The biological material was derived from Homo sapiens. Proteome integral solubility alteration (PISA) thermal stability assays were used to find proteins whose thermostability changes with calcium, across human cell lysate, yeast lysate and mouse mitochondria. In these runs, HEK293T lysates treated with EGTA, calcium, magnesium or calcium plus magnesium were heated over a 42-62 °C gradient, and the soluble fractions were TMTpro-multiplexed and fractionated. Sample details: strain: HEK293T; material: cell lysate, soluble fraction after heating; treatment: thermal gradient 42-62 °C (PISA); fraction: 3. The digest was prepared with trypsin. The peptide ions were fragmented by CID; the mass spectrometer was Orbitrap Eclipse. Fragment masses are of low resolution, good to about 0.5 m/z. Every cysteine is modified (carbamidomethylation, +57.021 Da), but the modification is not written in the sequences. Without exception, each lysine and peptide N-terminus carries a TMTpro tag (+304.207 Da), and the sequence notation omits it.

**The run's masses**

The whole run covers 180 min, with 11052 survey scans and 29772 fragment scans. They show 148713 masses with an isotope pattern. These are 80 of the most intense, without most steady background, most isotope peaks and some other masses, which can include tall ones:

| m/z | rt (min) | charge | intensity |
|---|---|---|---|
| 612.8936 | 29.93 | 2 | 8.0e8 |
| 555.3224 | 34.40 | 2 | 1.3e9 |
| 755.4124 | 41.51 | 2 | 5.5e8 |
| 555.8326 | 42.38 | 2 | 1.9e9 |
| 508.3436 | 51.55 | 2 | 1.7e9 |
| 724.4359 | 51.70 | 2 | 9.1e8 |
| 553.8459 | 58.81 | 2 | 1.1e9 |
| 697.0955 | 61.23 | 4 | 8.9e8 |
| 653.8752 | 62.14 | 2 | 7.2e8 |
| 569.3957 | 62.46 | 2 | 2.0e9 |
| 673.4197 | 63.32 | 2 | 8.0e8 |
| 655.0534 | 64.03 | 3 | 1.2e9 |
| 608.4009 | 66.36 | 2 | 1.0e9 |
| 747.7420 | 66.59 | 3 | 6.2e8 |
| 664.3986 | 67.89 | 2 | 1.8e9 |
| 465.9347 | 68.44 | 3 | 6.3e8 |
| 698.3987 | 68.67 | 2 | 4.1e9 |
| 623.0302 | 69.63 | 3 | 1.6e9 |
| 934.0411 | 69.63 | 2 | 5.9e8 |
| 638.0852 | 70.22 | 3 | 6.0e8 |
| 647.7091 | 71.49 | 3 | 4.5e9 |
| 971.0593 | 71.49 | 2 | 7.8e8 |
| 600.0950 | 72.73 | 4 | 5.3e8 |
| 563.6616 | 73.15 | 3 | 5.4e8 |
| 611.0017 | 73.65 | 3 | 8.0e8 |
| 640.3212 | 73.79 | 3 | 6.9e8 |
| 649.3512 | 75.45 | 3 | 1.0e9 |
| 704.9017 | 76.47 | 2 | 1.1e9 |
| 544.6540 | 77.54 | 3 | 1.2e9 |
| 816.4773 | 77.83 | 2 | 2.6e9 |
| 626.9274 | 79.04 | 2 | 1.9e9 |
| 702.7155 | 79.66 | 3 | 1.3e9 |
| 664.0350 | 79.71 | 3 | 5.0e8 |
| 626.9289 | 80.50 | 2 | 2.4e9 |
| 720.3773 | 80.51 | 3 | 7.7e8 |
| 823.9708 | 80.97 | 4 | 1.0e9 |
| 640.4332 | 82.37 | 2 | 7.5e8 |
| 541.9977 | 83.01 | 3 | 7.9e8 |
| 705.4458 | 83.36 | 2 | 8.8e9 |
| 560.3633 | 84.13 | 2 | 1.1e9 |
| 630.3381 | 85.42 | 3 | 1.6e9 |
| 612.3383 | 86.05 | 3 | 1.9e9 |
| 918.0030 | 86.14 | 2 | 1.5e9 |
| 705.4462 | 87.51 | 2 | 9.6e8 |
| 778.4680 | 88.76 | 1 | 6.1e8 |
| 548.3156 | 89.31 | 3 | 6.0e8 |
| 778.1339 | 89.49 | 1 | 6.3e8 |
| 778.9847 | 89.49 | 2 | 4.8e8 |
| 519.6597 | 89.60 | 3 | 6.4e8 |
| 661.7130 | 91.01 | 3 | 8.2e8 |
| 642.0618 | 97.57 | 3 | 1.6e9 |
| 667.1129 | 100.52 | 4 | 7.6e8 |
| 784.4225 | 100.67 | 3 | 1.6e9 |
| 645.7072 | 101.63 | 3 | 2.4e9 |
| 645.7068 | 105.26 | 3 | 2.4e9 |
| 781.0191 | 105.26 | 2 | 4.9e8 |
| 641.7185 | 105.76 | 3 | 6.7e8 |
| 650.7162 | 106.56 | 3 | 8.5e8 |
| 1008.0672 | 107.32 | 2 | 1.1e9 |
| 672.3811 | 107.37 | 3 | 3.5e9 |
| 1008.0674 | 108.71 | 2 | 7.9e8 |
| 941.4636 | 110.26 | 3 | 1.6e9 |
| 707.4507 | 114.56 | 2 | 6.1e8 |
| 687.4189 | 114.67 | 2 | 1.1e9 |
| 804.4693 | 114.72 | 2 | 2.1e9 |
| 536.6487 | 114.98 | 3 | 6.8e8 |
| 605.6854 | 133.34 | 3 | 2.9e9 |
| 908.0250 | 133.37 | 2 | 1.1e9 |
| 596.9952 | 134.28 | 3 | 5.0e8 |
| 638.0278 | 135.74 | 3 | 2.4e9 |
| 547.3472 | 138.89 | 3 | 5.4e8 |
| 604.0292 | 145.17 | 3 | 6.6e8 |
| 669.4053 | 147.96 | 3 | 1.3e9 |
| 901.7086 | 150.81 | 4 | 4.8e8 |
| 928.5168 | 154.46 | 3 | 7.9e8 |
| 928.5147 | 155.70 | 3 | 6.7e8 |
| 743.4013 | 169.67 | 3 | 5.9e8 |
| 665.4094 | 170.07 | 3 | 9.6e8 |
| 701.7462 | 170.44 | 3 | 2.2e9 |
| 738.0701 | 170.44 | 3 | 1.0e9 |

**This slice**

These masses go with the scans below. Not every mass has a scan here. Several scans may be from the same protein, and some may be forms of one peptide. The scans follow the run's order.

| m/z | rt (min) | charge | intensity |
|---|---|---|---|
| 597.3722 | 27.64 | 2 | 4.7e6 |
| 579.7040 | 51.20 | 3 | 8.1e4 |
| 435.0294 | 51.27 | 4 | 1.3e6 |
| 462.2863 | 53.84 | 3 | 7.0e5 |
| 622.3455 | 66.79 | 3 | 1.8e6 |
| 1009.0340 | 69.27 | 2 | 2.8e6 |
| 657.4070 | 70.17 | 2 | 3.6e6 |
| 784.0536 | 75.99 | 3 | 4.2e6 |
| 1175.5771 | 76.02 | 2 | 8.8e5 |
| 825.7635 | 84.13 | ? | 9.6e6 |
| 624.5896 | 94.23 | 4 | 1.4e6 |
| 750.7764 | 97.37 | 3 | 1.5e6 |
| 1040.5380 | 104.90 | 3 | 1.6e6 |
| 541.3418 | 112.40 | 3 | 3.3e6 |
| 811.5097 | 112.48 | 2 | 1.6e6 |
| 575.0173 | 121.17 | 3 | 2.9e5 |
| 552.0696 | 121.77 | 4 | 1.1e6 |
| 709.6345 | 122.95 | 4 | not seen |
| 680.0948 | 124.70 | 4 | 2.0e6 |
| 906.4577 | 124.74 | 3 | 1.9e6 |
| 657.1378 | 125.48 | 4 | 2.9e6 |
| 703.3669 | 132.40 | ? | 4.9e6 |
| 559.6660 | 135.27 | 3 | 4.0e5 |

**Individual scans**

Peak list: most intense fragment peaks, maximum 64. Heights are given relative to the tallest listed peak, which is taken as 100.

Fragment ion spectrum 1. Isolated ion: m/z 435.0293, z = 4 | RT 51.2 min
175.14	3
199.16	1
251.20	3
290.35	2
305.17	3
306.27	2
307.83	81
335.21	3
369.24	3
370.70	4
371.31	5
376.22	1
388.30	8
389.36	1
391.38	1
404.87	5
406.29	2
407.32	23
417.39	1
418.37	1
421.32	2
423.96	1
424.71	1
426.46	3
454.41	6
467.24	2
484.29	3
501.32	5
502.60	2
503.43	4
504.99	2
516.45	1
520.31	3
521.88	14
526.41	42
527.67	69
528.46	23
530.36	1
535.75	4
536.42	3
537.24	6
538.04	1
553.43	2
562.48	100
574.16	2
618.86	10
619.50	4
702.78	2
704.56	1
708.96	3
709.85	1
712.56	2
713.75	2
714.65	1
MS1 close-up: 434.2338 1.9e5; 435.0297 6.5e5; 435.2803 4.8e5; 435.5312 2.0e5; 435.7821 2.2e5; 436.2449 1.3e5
Peak labels:
175.14: y1
307.83: y5++
371.31: y3-NH3
388.30: y3
389.36: y3 isotope
404.87: b2++
454.41: b3++
484.29: y4-NH3
501.32: y4
504.99: b4++
521.88: b9+++
562.48: b5++
618.86: b6++
Proposed peptide: KAVTDLLGRR
Chance of being right: 0.99
From: Actin nucleation-promoting factor WASL (WASL, O00401)

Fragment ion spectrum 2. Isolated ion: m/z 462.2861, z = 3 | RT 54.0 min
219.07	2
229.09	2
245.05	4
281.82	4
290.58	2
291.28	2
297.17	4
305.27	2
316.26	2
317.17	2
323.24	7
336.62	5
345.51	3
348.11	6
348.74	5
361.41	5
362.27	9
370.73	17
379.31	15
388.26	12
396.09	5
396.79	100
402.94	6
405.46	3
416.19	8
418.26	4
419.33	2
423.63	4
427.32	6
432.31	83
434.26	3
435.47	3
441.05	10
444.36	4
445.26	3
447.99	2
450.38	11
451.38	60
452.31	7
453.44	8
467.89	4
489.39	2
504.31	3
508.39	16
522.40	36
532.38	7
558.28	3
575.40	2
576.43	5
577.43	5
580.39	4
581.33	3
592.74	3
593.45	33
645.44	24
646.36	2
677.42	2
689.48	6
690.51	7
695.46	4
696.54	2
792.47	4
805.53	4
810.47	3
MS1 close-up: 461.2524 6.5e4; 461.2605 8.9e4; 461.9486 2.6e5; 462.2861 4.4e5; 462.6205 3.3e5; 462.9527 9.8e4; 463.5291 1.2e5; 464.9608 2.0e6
Peak labels:
370.73: y4++
396.79: b4++
427.32: y5++
432.31: b5++
451.38: y1
452.31: y1 isotope
522.40: y2
532.38: b2
575.40: y3-H2O
576.43: y3-NH3
593.45: y3
645.44: b3
646.36: b3 isotope
792.47: b4
Proposed peptide: LNIM(+15.99)AAK
Chance of being right: 0.99
From: Catenin alpha-1 (CTNNA1, P35221)

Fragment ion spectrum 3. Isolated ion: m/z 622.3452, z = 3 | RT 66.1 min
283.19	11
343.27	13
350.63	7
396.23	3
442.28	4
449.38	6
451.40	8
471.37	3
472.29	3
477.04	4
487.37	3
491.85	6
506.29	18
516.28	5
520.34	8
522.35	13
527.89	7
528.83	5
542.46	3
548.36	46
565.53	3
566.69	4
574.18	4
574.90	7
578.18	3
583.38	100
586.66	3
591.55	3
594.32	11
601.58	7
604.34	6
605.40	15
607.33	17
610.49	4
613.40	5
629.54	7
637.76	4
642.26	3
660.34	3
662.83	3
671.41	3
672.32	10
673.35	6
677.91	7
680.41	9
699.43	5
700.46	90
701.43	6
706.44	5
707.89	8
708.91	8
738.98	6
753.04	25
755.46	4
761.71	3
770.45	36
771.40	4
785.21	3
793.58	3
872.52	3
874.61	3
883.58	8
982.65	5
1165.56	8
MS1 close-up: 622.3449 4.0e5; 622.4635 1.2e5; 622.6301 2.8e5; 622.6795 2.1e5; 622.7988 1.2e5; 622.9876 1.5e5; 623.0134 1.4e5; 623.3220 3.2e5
Peak labels:
343.27: y3
491.85: b8++
506.29: y4
516.28: b3
548.36: b9++
583.38: y10++
607.33: y5
629.54: b4
680.41: b11++
700.46: b5
701.43: b5 isotope
770.45: y6
771.40: y6 isotope
883.58: y7
982.65: b8
1165.56: y10
Proposed peptide: GPGLAPGQIYTYPAR
Chance of being right: 0.50
Alternatives: GPGLAPGQLYTYPAR (prob. 0.50)
The sequence fits with Ile and with Leu.
From: Zinc finger protein neuro-d4 (DPF1, Q92782) (or a close relative)

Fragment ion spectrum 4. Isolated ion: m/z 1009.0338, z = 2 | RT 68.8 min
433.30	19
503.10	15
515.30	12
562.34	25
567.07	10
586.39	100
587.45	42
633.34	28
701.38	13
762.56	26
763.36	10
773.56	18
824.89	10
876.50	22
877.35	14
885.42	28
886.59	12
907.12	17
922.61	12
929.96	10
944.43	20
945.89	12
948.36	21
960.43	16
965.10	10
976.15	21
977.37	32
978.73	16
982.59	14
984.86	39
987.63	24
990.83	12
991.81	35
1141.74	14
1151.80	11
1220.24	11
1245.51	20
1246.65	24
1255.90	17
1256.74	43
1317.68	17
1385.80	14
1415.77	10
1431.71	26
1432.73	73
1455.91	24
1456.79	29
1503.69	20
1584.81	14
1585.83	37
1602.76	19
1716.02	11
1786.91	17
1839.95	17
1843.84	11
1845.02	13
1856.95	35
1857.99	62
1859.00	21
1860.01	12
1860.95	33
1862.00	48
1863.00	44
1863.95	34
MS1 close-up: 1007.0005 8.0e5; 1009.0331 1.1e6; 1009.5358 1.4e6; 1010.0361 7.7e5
Peak labels:
433.30: b1
515.30: y5
562.34: b2
586.39: y6
587.45: y6 isotope
633.34: b3
701.38: y7
762.56: b4
763.36: b4 isotope
876.50: b5
877.35: b5 isotope
885.42: y9
886.59: y9 isotope
987.63: b6-NH3
1141.74: y11
1431.71: b10
1455.91: y14
1584.81: y15
Proposed peptide: QEAENQQLADAVLAGR
Chance of being right: 0.99
From: Polyamine-modulated factor 1 (PMF1, Q6P1K2)

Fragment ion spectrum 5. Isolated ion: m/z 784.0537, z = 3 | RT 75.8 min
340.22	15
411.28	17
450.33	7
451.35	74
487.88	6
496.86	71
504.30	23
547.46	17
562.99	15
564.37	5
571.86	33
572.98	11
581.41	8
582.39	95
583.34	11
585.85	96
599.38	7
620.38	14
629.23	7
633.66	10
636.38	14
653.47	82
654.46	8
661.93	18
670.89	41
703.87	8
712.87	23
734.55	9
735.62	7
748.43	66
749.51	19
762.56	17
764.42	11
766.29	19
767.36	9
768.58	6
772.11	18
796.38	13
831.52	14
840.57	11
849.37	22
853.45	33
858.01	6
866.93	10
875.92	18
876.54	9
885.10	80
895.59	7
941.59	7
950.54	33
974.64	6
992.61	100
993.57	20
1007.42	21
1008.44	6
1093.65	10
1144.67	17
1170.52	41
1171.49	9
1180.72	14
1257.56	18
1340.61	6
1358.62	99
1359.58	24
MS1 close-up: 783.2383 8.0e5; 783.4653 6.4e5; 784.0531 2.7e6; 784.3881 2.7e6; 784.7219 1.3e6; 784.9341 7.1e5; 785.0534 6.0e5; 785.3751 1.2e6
Peak labels:
451.35: y1
496.86: y6++
504.30: b2-H2O
547.46: y7++
564.37: y2-H2O
582.39: y2
583.34: y2 isotope
585.85: b8++
620.38: b9-H2O++
629.23: b9++
636.38: b3
653.47: y3
654.46: y3 isotope
670.89: b10-H2O++
764.42: y4-H2O
796.38: b4
840.57: b13-H2O++
849.37: b13++
853.45: b5
858.01: y13++
875.92: b14-H2O++
885.10: b14++
895.59: y5
941.59: b15-H2O++
950.54: b15++ or b6
974.64: y6-H2O
992.61: y6
993.57: y6 isotope
1007.42: b7
1008.44: b7 isotope
1093.65: y7
1170.52: b8
1171.49: b8 isotope
1180.72: y8
1257.56: b9
1340.61: b10-H2O
1358.62: b10
1359.58: b10 isotope
Proposed peptide: CGNCGPGYSTPLEAMK
Chance of being right: 0.99
From: Methanethiol oxidase (SELENBP1, Q13228)

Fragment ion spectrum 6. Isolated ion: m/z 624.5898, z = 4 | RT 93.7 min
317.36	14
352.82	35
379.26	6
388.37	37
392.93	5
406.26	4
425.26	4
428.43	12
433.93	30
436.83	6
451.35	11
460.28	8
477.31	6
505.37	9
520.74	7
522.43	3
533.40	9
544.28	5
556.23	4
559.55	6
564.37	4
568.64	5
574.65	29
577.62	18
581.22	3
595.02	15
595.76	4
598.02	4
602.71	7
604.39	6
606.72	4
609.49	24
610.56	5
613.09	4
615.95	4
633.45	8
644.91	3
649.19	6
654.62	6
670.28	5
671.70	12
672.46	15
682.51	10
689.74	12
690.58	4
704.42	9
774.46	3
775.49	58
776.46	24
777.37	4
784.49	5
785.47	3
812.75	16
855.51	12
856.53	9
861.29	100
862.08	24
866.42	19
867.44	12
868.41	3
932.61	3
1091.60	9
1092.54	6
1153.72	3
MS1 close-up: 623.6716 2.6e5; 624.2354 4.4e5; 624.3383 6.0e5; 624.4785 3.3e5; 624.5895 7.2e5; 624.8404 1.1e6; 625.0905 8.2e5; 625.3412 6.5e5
Peak labels:
317.36: b3++
352.82: b4++
388.37: b5++
406.26: b1
425.26: y3
433.93: y7++
477.31: a2
505.37: b2
556.23: y4
577.62: b9++
595.02: y11++
633.45: b3
654.62: b11++
670.28: y5
671.70: y13++
704.42: b4
775.49: b5
776.46: b5 isotope
812.75: y16++
861.29: y17++
866.42: y7
867.44: y7 isotope
1091.60: y10
1092.54: y10 isotope
1153.72: b9
Proposed peptide: TVQAAPPALPGPPGAPVNMYSR
Chance of being right: 0.99
From: Protein transport protein Sec16A (SEC16A, O15027)

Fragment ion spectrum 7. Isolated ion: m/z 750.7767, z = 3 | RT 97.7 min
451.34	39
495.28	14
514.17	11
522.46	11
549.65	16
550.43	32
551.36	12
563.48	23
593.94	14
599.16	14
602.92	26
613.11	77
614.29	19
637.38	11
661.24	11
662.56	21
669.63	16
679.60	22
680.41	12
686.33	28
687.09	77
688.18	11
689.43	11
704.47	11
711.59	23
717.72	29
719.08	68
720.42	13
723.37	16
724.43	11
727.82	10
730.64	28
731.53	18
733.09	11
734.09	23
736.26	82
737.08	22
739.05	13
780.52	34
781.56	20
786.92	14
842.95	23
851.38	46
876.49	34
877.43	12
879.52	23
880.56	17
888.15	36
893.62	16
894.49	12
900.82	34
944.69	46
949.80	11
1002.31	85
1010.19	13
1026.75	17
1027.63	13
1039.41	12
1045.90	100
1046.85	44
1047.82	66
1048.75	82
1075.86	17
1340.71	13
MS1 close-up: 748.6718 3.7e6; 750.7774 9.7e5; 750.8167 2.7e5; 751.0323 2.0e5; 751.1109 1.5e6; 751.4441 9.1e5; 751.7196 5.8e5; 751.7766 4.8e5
Peak labels:
451.34: y1
514.17: y6++
550.43: y2
551.36: y2 isotope
563.48: y7++ or b4++
613.11: b5++
679.60: y3
680.41: y3 isotope
686.33: b6++
736.26: b7++
780.52: y4
781.56: y4 isotope
786.92: b8++
851.38: b9++
879.52: y5
880.56: y5 isotope
900.82: b10++
1026.75: y6
1027.63: y6 isotope
Proposed peptide: KMPCVFVTEVK
Chance of being right: 0.99
From: RNA ligase 1 (RLIG1, Q8N999)

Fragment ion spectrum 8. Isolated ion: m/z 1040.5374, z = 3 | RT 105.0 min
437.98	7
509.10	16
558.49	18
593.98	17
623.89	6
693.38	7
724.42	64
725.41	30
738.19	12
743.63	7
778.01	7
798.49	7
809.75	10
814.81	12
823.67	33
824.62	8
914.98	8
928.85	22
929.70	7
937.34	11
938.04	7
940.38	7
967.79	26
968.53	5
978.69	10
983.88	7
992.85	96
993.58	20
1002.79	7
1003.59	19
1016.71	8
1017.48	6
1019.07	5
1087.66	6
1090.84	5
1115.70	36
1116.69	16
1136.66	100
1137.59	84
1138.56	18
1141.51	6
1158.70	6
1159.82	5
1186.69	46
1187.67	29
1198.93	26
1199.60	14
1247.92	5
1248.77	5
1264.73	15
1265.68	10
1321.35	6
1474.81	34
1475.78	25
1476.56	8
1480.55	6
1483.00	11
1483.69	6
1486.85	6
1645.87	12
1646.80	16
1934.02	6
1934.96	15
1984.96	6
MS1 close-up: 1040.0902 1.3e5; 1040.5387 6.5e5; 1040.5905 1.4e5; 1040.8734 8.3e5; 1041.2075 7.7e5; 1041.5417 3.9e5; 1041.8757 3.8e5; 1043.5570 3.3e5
Peak labels:
437.98: b5++
509.10: b7++
558.49: b8++
593.98: b9++
724.42: y6
725.41: y6 isotope
738.19: y13++
814.81: b13-H2O++ or b13-NH3++
823.67: b13++
928.85: b15++
940.38: y8
967.79: y17++
992.85: b16++
1016.71: b7
1087.66: a8
1090.84: b18++
1115.70: b8
1116.69: b8 isotope
1136.66: y10
1137.59: y10 isotope
1141.51: b19++
1158.70: a9
1186.69: b9
1187.67: b9 isotope
1198.93: b20++
1264.73: y11
1265.68: y11 isotope
1474.81: y13
1475.78: y13 isotope
1645.87: b13
1934.02: y17
Proposed peptide: RANNNAAVAPTTCPLQPVTDPFAFSR
Chance of being right: 0.99
From: Protein transport protein Sec16A (SEC16A, O15027)

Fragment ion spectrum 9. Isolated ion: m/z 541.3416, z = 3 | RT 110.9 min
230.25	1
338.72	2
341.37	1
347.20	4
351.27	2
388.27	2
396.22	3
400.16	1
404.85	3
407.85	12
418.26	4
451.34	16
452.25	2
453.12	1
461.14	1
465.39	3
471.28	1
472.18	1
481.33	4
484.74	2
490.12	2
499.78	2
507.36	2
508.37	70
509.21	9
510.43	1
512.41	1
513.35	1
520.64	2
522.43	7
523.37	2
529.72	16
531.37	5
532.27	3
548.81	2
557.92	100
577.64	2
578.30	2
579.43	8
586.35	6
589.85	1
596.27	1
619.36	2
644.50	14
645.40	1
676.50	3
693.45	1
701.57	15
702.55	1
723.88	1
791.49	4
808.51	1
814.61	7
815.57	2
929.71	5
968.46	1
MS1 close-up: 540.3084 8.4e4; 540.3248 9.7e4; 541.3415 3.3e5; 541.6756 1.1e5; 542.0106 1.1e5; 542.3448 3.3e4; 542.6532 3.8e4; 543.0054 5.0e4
Peak labels:
347.20: y4++
404.85: y5++
407.85: b5++
418.26: b1
451.34: y1
452.25: y1 isotope
465.39: b6++
508.37: y2
509.21: y2 isotope
522.43: b7++
531.37: b2
557.92: b8++
579.43: y3
586.35: b9++
644.50: b3
645.40: b3 isotope
676.50: y4-NH3
701.57: b4
702.55: b4 isotope
791.49: y5-NH3
808.51: y5
814.61: b5
815.57: b5 isotope
929.71: b6
Proposed peptide: LLLGLDNAGK
Chance of being right: 0.95
From: ADP-ribosylation factor-like protein 3 (ARL3, P36405) (or a close relative)

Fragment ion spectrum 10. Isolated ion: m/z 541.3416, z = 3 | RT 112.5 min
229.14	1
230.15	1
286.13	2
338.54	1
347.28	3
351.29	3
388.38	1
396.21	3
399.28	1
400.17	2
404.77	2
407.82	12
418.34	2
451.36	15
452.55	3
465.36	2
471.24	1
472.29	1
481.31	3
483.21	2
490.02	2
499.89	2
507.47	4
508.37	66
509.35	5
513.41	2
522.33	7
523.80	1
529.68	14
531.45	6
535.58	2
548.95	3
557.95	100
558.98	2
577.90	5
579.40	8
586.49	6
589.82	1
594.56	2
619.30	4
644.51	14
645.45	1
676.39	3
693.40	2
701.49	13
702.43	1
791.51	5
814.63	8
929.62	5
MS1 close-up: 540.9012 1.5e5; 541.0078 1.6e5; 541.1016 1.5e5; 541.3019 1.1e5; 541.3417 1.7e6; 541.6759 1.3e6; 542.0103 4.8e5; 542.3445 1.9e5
The same precursor as scan 9, but 2 min later. Recurring here: that scan's b6++, b7++, b8++, b9++, y1, y2, y3 and y4++.
Peak labels:
347.28: y4++
407.82: b5++
451.36: y1
452.55: y1 isotope
465.36: b6++
490.02: y7++
508.37: y2
509.35: y2 isotope
522.33: b7++
531.45: b2
548.95: b8-H2O++
557.95: b8++
579.40: y3
586.49: b9++
644.51: b3
645.45: b3 isotope
676.39: y4-NH3
701.49: b4
702.43: b4 isotope
814.63: b5
929.62: b6
Proposed peptide: LLLGLDNAGK
Chance of being right: 0.95
From: ADP-ribosylation factor-like protein 3 (ARL3, P36405) (or a close relative)

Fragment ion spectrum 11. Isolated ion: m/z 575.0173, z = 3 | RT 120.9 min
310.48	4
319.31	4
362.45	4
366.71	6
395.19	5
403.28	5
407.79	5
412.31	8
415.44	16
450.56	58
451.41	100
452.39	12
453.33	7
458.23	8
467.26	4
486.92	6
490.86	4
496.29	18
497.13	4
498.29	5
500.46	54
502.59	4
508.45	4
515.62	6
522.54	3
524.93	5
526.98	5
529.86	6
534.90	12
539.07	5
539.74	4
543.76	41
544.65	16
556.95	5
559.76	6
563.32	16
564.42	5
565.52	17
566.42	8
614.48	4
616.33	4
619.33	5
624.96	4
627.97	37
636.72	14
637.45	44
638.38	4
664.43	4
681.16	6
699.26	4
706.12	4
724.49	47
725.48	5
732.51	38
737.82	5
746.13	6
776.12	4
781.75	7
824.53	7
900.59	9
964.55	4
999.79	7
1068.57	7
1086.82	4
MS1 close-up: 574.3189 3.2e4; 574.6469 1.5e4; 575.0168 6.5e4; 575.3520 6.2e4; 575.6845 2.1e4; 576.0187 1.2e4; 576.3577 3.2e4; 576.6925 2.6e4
Peak labels:
412.31: y4++
415.44: b5++
450.56: b6++
451.41: y1
452.39: y1 isotope
496.29: y6++
500.46: b7++
534.90: b8-H2O++
543.76: b8++
619.33: b3
627.97: b9-H2O++
636.72: b9++
637.45: y2
638.38: y2 isotope
724.49: y3
725.48: y3 isotope
732.51: b4
900.59: b6
999.79: b7
Proposed peptide: SLNLPAVSWK
Chance of being right: 0.99
From: Catenin alpha-1 (CTNNA1, P35221)

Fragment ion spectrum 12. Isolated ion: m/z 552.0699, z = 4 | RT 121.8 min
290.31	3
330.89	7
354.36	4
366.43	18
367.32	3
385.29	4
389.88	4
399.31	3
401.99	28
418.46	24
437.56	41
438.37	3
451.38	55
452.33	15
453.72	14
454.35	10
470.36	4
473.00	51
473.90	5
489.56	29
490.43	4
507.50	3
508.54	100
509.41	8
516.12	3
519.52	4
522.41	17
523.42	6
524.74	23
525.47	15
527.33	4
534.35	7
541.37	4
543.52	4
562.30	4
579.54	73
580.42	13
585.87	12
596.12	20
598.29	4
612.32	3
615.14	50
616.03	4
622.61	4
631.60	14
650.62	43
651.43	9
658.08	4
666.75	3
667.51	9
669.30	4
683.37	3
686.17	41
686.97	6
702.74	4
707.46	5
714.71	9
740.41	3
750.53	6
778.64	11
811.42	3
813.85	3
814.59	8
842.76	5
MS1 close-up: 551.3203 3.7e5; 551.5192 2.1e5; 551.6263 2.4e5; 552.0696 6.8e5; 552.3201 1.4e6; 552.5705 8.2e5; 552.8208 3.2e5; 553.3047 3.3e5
Peak labels:
401.99: b7++
418.46: y7++
437.56: b8++
451.38: y1
452.33: y1 isotope
473.00: b9++
489.56: y9++
508.54: b10++
522.41: y2
523.42: y2 isotope
579.54: y3
580.42: y3 isotope
596.12: y12++
615.14: b13++
631.60: y13++
650.62: y4 or b14++
686.17: b15++
707.46: y5
714.71: b16++
778.64: y6
Proposed peptide: AAAAAAAAAAAAAAAGAGAGAK
Chance of being right: 0.99
From: Solute carrier family 12 member 2 (SLC12A2, P55011)

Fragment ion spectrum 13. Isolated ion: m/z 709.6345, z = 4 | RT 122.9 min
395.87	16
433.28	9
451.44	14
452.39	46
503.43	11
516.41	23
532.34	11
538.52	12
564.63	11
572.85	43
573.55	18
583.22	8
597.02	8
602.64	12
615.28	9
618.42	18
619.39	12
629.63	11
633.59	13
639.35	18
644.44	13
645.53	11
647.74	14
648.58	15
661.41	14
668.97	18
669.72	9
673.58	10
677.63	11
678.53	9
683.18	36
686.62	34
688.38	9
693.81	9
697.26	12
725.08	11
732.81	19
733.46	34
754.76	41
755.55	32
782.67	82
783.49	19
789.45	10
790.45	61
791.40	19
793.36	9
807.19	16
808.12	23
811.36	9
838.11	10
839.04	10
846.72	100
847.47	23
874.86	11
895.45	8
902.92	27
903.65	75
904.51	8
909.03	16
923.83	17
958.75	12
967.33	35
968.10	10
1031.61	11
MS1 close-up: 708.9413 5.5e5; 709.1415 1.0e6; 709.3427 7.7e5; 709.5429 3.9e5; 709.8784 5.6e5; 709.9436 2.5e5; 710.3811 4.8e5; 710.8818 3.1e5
Peak labels:
433.28: b1
532.34: b2
661.41: b3
668.97: y11++
732.81: y12++
782.67: y13++
790.45: b4
791.40: b4 isotope
846.72: y14++
902.92: y15++
967.33: y16++
1031.61: b6
Proposed peptide: QVEELQLQVQAQQQAWQALHR
Chance of being right: 0.99
From: Polyamine-modulated factor 1 (PMF1, Q6P1K2)

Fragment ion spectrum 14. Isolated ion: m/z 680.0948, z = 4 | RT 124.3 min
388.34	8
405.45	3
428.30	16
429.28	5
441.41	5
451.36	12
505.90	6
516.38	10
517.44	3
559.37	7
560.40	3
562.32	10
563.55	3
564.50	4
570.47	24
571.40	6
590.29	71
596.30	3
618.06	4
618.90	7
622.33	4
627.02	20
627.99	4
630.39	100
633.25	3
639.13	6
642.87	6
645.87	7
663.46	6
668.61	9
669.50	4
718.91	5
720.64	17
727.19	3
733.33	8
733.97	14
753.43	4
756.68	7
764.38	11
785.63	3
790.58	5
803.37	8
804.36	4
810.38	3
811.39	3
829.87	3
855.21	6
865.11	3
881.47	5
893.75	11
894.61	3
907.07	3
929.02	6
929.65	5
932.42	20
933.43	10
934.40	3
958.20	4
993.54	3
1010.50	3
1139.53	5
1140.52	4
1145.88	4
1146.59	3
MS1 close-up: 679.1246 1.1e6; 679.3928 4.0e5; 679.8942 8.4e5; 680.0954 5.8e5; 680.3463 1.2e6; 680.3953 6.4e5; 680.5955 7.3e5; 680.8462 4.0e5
Peak labels:
428.30: y4
429.28: y4 isotope
559.37: y5
560.40: y5 isotope
622.33: b2
627.02: b8++
668.61: b9-H2O++
733.33: y10++
753.43: b3
803.37: y7
804.36: y7 isotope
810.38: b4
881.47: b5
893.75: b10++
932.42: y8
933.43: y8 isotope
958.20: b11++
1010.50: b6
1139.53: b7
1140.52: b7 isotope
Proposed peptide: WMMGAEELTKEDEMPVGR
Chance of being right: 0.90
From: Receptor-type tyrosine-protein phosphatase F (PTPRF, P10586)

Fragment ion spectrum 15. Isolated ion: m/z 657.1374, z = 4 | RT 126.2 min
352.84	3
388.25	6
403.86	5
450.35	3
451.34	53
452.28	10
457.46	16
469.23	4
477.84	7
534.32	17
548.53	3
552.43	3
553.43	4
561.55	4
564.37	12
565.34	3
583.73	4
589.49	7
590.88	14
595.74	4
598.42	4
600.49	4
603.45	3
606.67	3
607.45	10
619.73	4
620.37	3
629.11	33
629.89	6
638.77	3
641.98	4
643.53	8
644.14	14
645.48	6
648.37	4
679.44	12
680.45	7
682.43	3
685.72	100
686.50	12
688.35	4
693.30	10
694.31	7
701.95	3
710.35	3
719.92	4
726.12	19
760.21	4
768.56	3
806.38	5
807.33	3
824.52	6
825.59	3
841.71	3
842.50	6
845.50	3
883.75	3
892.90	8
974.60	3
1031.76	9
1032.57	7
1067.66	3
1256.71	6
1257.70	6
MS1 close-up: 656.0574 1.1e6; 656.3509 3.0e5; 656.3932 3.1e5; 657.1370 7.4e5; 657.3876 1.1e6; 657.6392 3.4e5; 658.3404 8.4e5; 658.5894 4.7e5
Peak labels:
451.34: y1
553.43: b2
564.37: y2
565.34: y2 isotope
629.11: y8++
679.44: y3
685.72: b7++
842.50: y4
1031.76: b13++
1256.71: y8
Proposed peptide: FTLTGLKPDTTYDIK
Chance of being right: 0.99
From: Receptor-type tyrosine-protein phosphatase F (PTPRF, P10586)

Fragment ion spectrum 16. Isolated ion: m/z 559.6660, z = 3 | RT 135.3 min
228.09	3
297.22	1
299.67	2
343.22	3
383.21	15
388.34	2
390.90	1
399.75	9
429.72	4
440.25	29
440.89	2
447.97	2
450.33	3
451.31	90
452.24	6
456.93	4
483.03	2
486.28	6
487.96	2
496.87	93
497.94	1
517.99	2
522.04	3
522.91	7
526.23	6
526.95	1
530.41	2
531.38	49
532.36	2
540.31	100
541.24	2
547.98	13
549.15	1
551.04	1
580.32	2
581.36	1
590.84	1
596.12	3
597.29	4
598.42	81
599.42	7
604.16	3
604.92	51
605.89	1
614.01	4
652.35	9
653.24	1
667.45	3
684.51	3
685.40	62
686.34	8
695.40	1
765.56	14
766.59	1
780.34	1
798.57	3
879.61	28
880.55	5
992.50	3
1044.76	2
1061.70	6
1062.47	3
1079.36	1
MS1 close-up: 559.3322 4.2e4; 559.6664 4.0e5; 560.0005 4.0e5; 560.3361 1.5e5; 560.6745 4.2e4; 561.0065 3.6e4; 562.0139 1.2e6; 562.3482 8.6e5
Peak labels:
299.67: y2++
343.22: y3++
383.21: b4++
399.75: y4++
440.25: b5++
451.31: y1
456.93: y5++
487.96: b6-H2O++
496.87: b6++
531.38: b7-H2O++
540.31: b7++
598.42: y2
599.42: y2 isotope
652.35: b3
653.24: b3 isotope
667.45: y3-H2O
685.40: y3
686.34: y3 isotope
765.56: b4
766.59: b4 isotope
798.57: y4
879.61: b5
880.55: b5 isotope
992.50: b6
Proposed peptide: FEALNLSFK
Chance of being right: 0.99
From: POU domain, class 2, transcription factor 1 (POU2F1, P14859) (or a close relative)

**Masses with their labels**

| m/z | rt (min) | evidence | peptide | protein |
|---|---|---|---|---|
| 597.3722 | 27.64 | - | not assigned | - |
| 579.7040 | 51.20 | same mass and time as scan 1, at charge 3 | KAVTDLLGRR | WASL |
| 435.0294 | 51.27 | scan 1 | KAVTDLLGRR | WASL |
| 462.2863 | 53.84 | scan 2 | LNIM(+15.99)AAK | CTNNA1 |
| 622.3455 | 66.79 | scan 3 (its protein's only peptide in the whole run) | GPGLAPGQIYTYPAR (I or L uncertain) | DPF1 (or a close relative) (rests on one peptide) |
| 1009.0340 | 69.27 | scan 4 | QEAENQQLADAVLAGR | PMF1 |
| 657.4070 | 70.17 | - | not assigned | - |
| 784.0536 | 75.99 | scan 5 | CGNCGPGYSTPLEAMK | SELENBP1 |
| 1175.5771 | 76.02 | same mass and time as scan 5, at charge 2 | CGNCGPGYSTPLEAMK | SELENBP1 |
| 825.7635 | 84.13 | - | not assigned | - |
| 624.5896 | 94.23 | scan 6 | TVQAAPPALPGPPGAPVNMYSR | SEC16A |
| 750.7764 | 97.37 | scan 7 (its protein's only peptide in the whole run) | KMPCVFVTEVK | RLIG1 (rests on one peptide) |
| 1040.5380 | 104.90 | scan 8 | RANNNAAVAPTTCPLQPVTDPFAFSR | SEC16A |
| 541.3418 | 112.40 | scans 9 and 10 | LLLGLDNAGK | ARL3 (or a close relative) |
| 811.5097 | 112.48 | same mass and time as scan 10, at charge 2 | LLLGLDNAGK | ARL3 (or a close relative) |
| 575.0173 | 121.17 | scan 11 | SLNLPAVSWK | CTNNA1 |
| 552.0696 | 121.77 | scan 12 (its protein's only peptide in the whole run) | AAAAAAAAAAAAAAAGAGAGAK | SLC12A2 (rests on one peptide) |
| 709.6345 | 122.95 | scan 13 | QVEELQLQVQAQQQAWQALHR | PMF1 |
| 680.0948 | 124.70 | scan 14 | WMMGAEELTKEDEMPVGR | PTPRF |
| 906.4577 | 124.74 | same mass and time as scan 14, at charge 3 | WMMGAEELTKEDEMPVGR | PTPRF |
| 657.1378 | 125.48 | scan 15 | FTLTGLKPDTTYDIK | PTPRF |
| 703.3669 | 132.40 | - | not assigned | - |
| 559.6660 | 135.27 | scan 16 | FEALNLSFK | POU2F1 (or a close relative) |

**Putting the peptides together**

- Scans 2 and 11: 2 peptides of Catenin alpha-1 (CTNNA1, P35221). These scans cover residues 187-193 and 851-860 of its 906 residues.
- Scans 4 and 13: 2 peptides of Polyamine-modulated factor 1 (PMF1, Q6P1K2). These scans cover residues 155-170 and 172-192 of its 205 residues.
- Scans 6 and 8: 2 peptides of Protein transport protein Sec16A (SEC16A, O15027). These scans cover residues 34-59 and 2163-2184 of its 2357 residues.
- Scans 14 and 15: 2 peptides of Receptor-type tyrosine-protein phosphatase F (PTPRF, P10586). These scans cover residues 265-282 and 973-987 of its 1907 residues.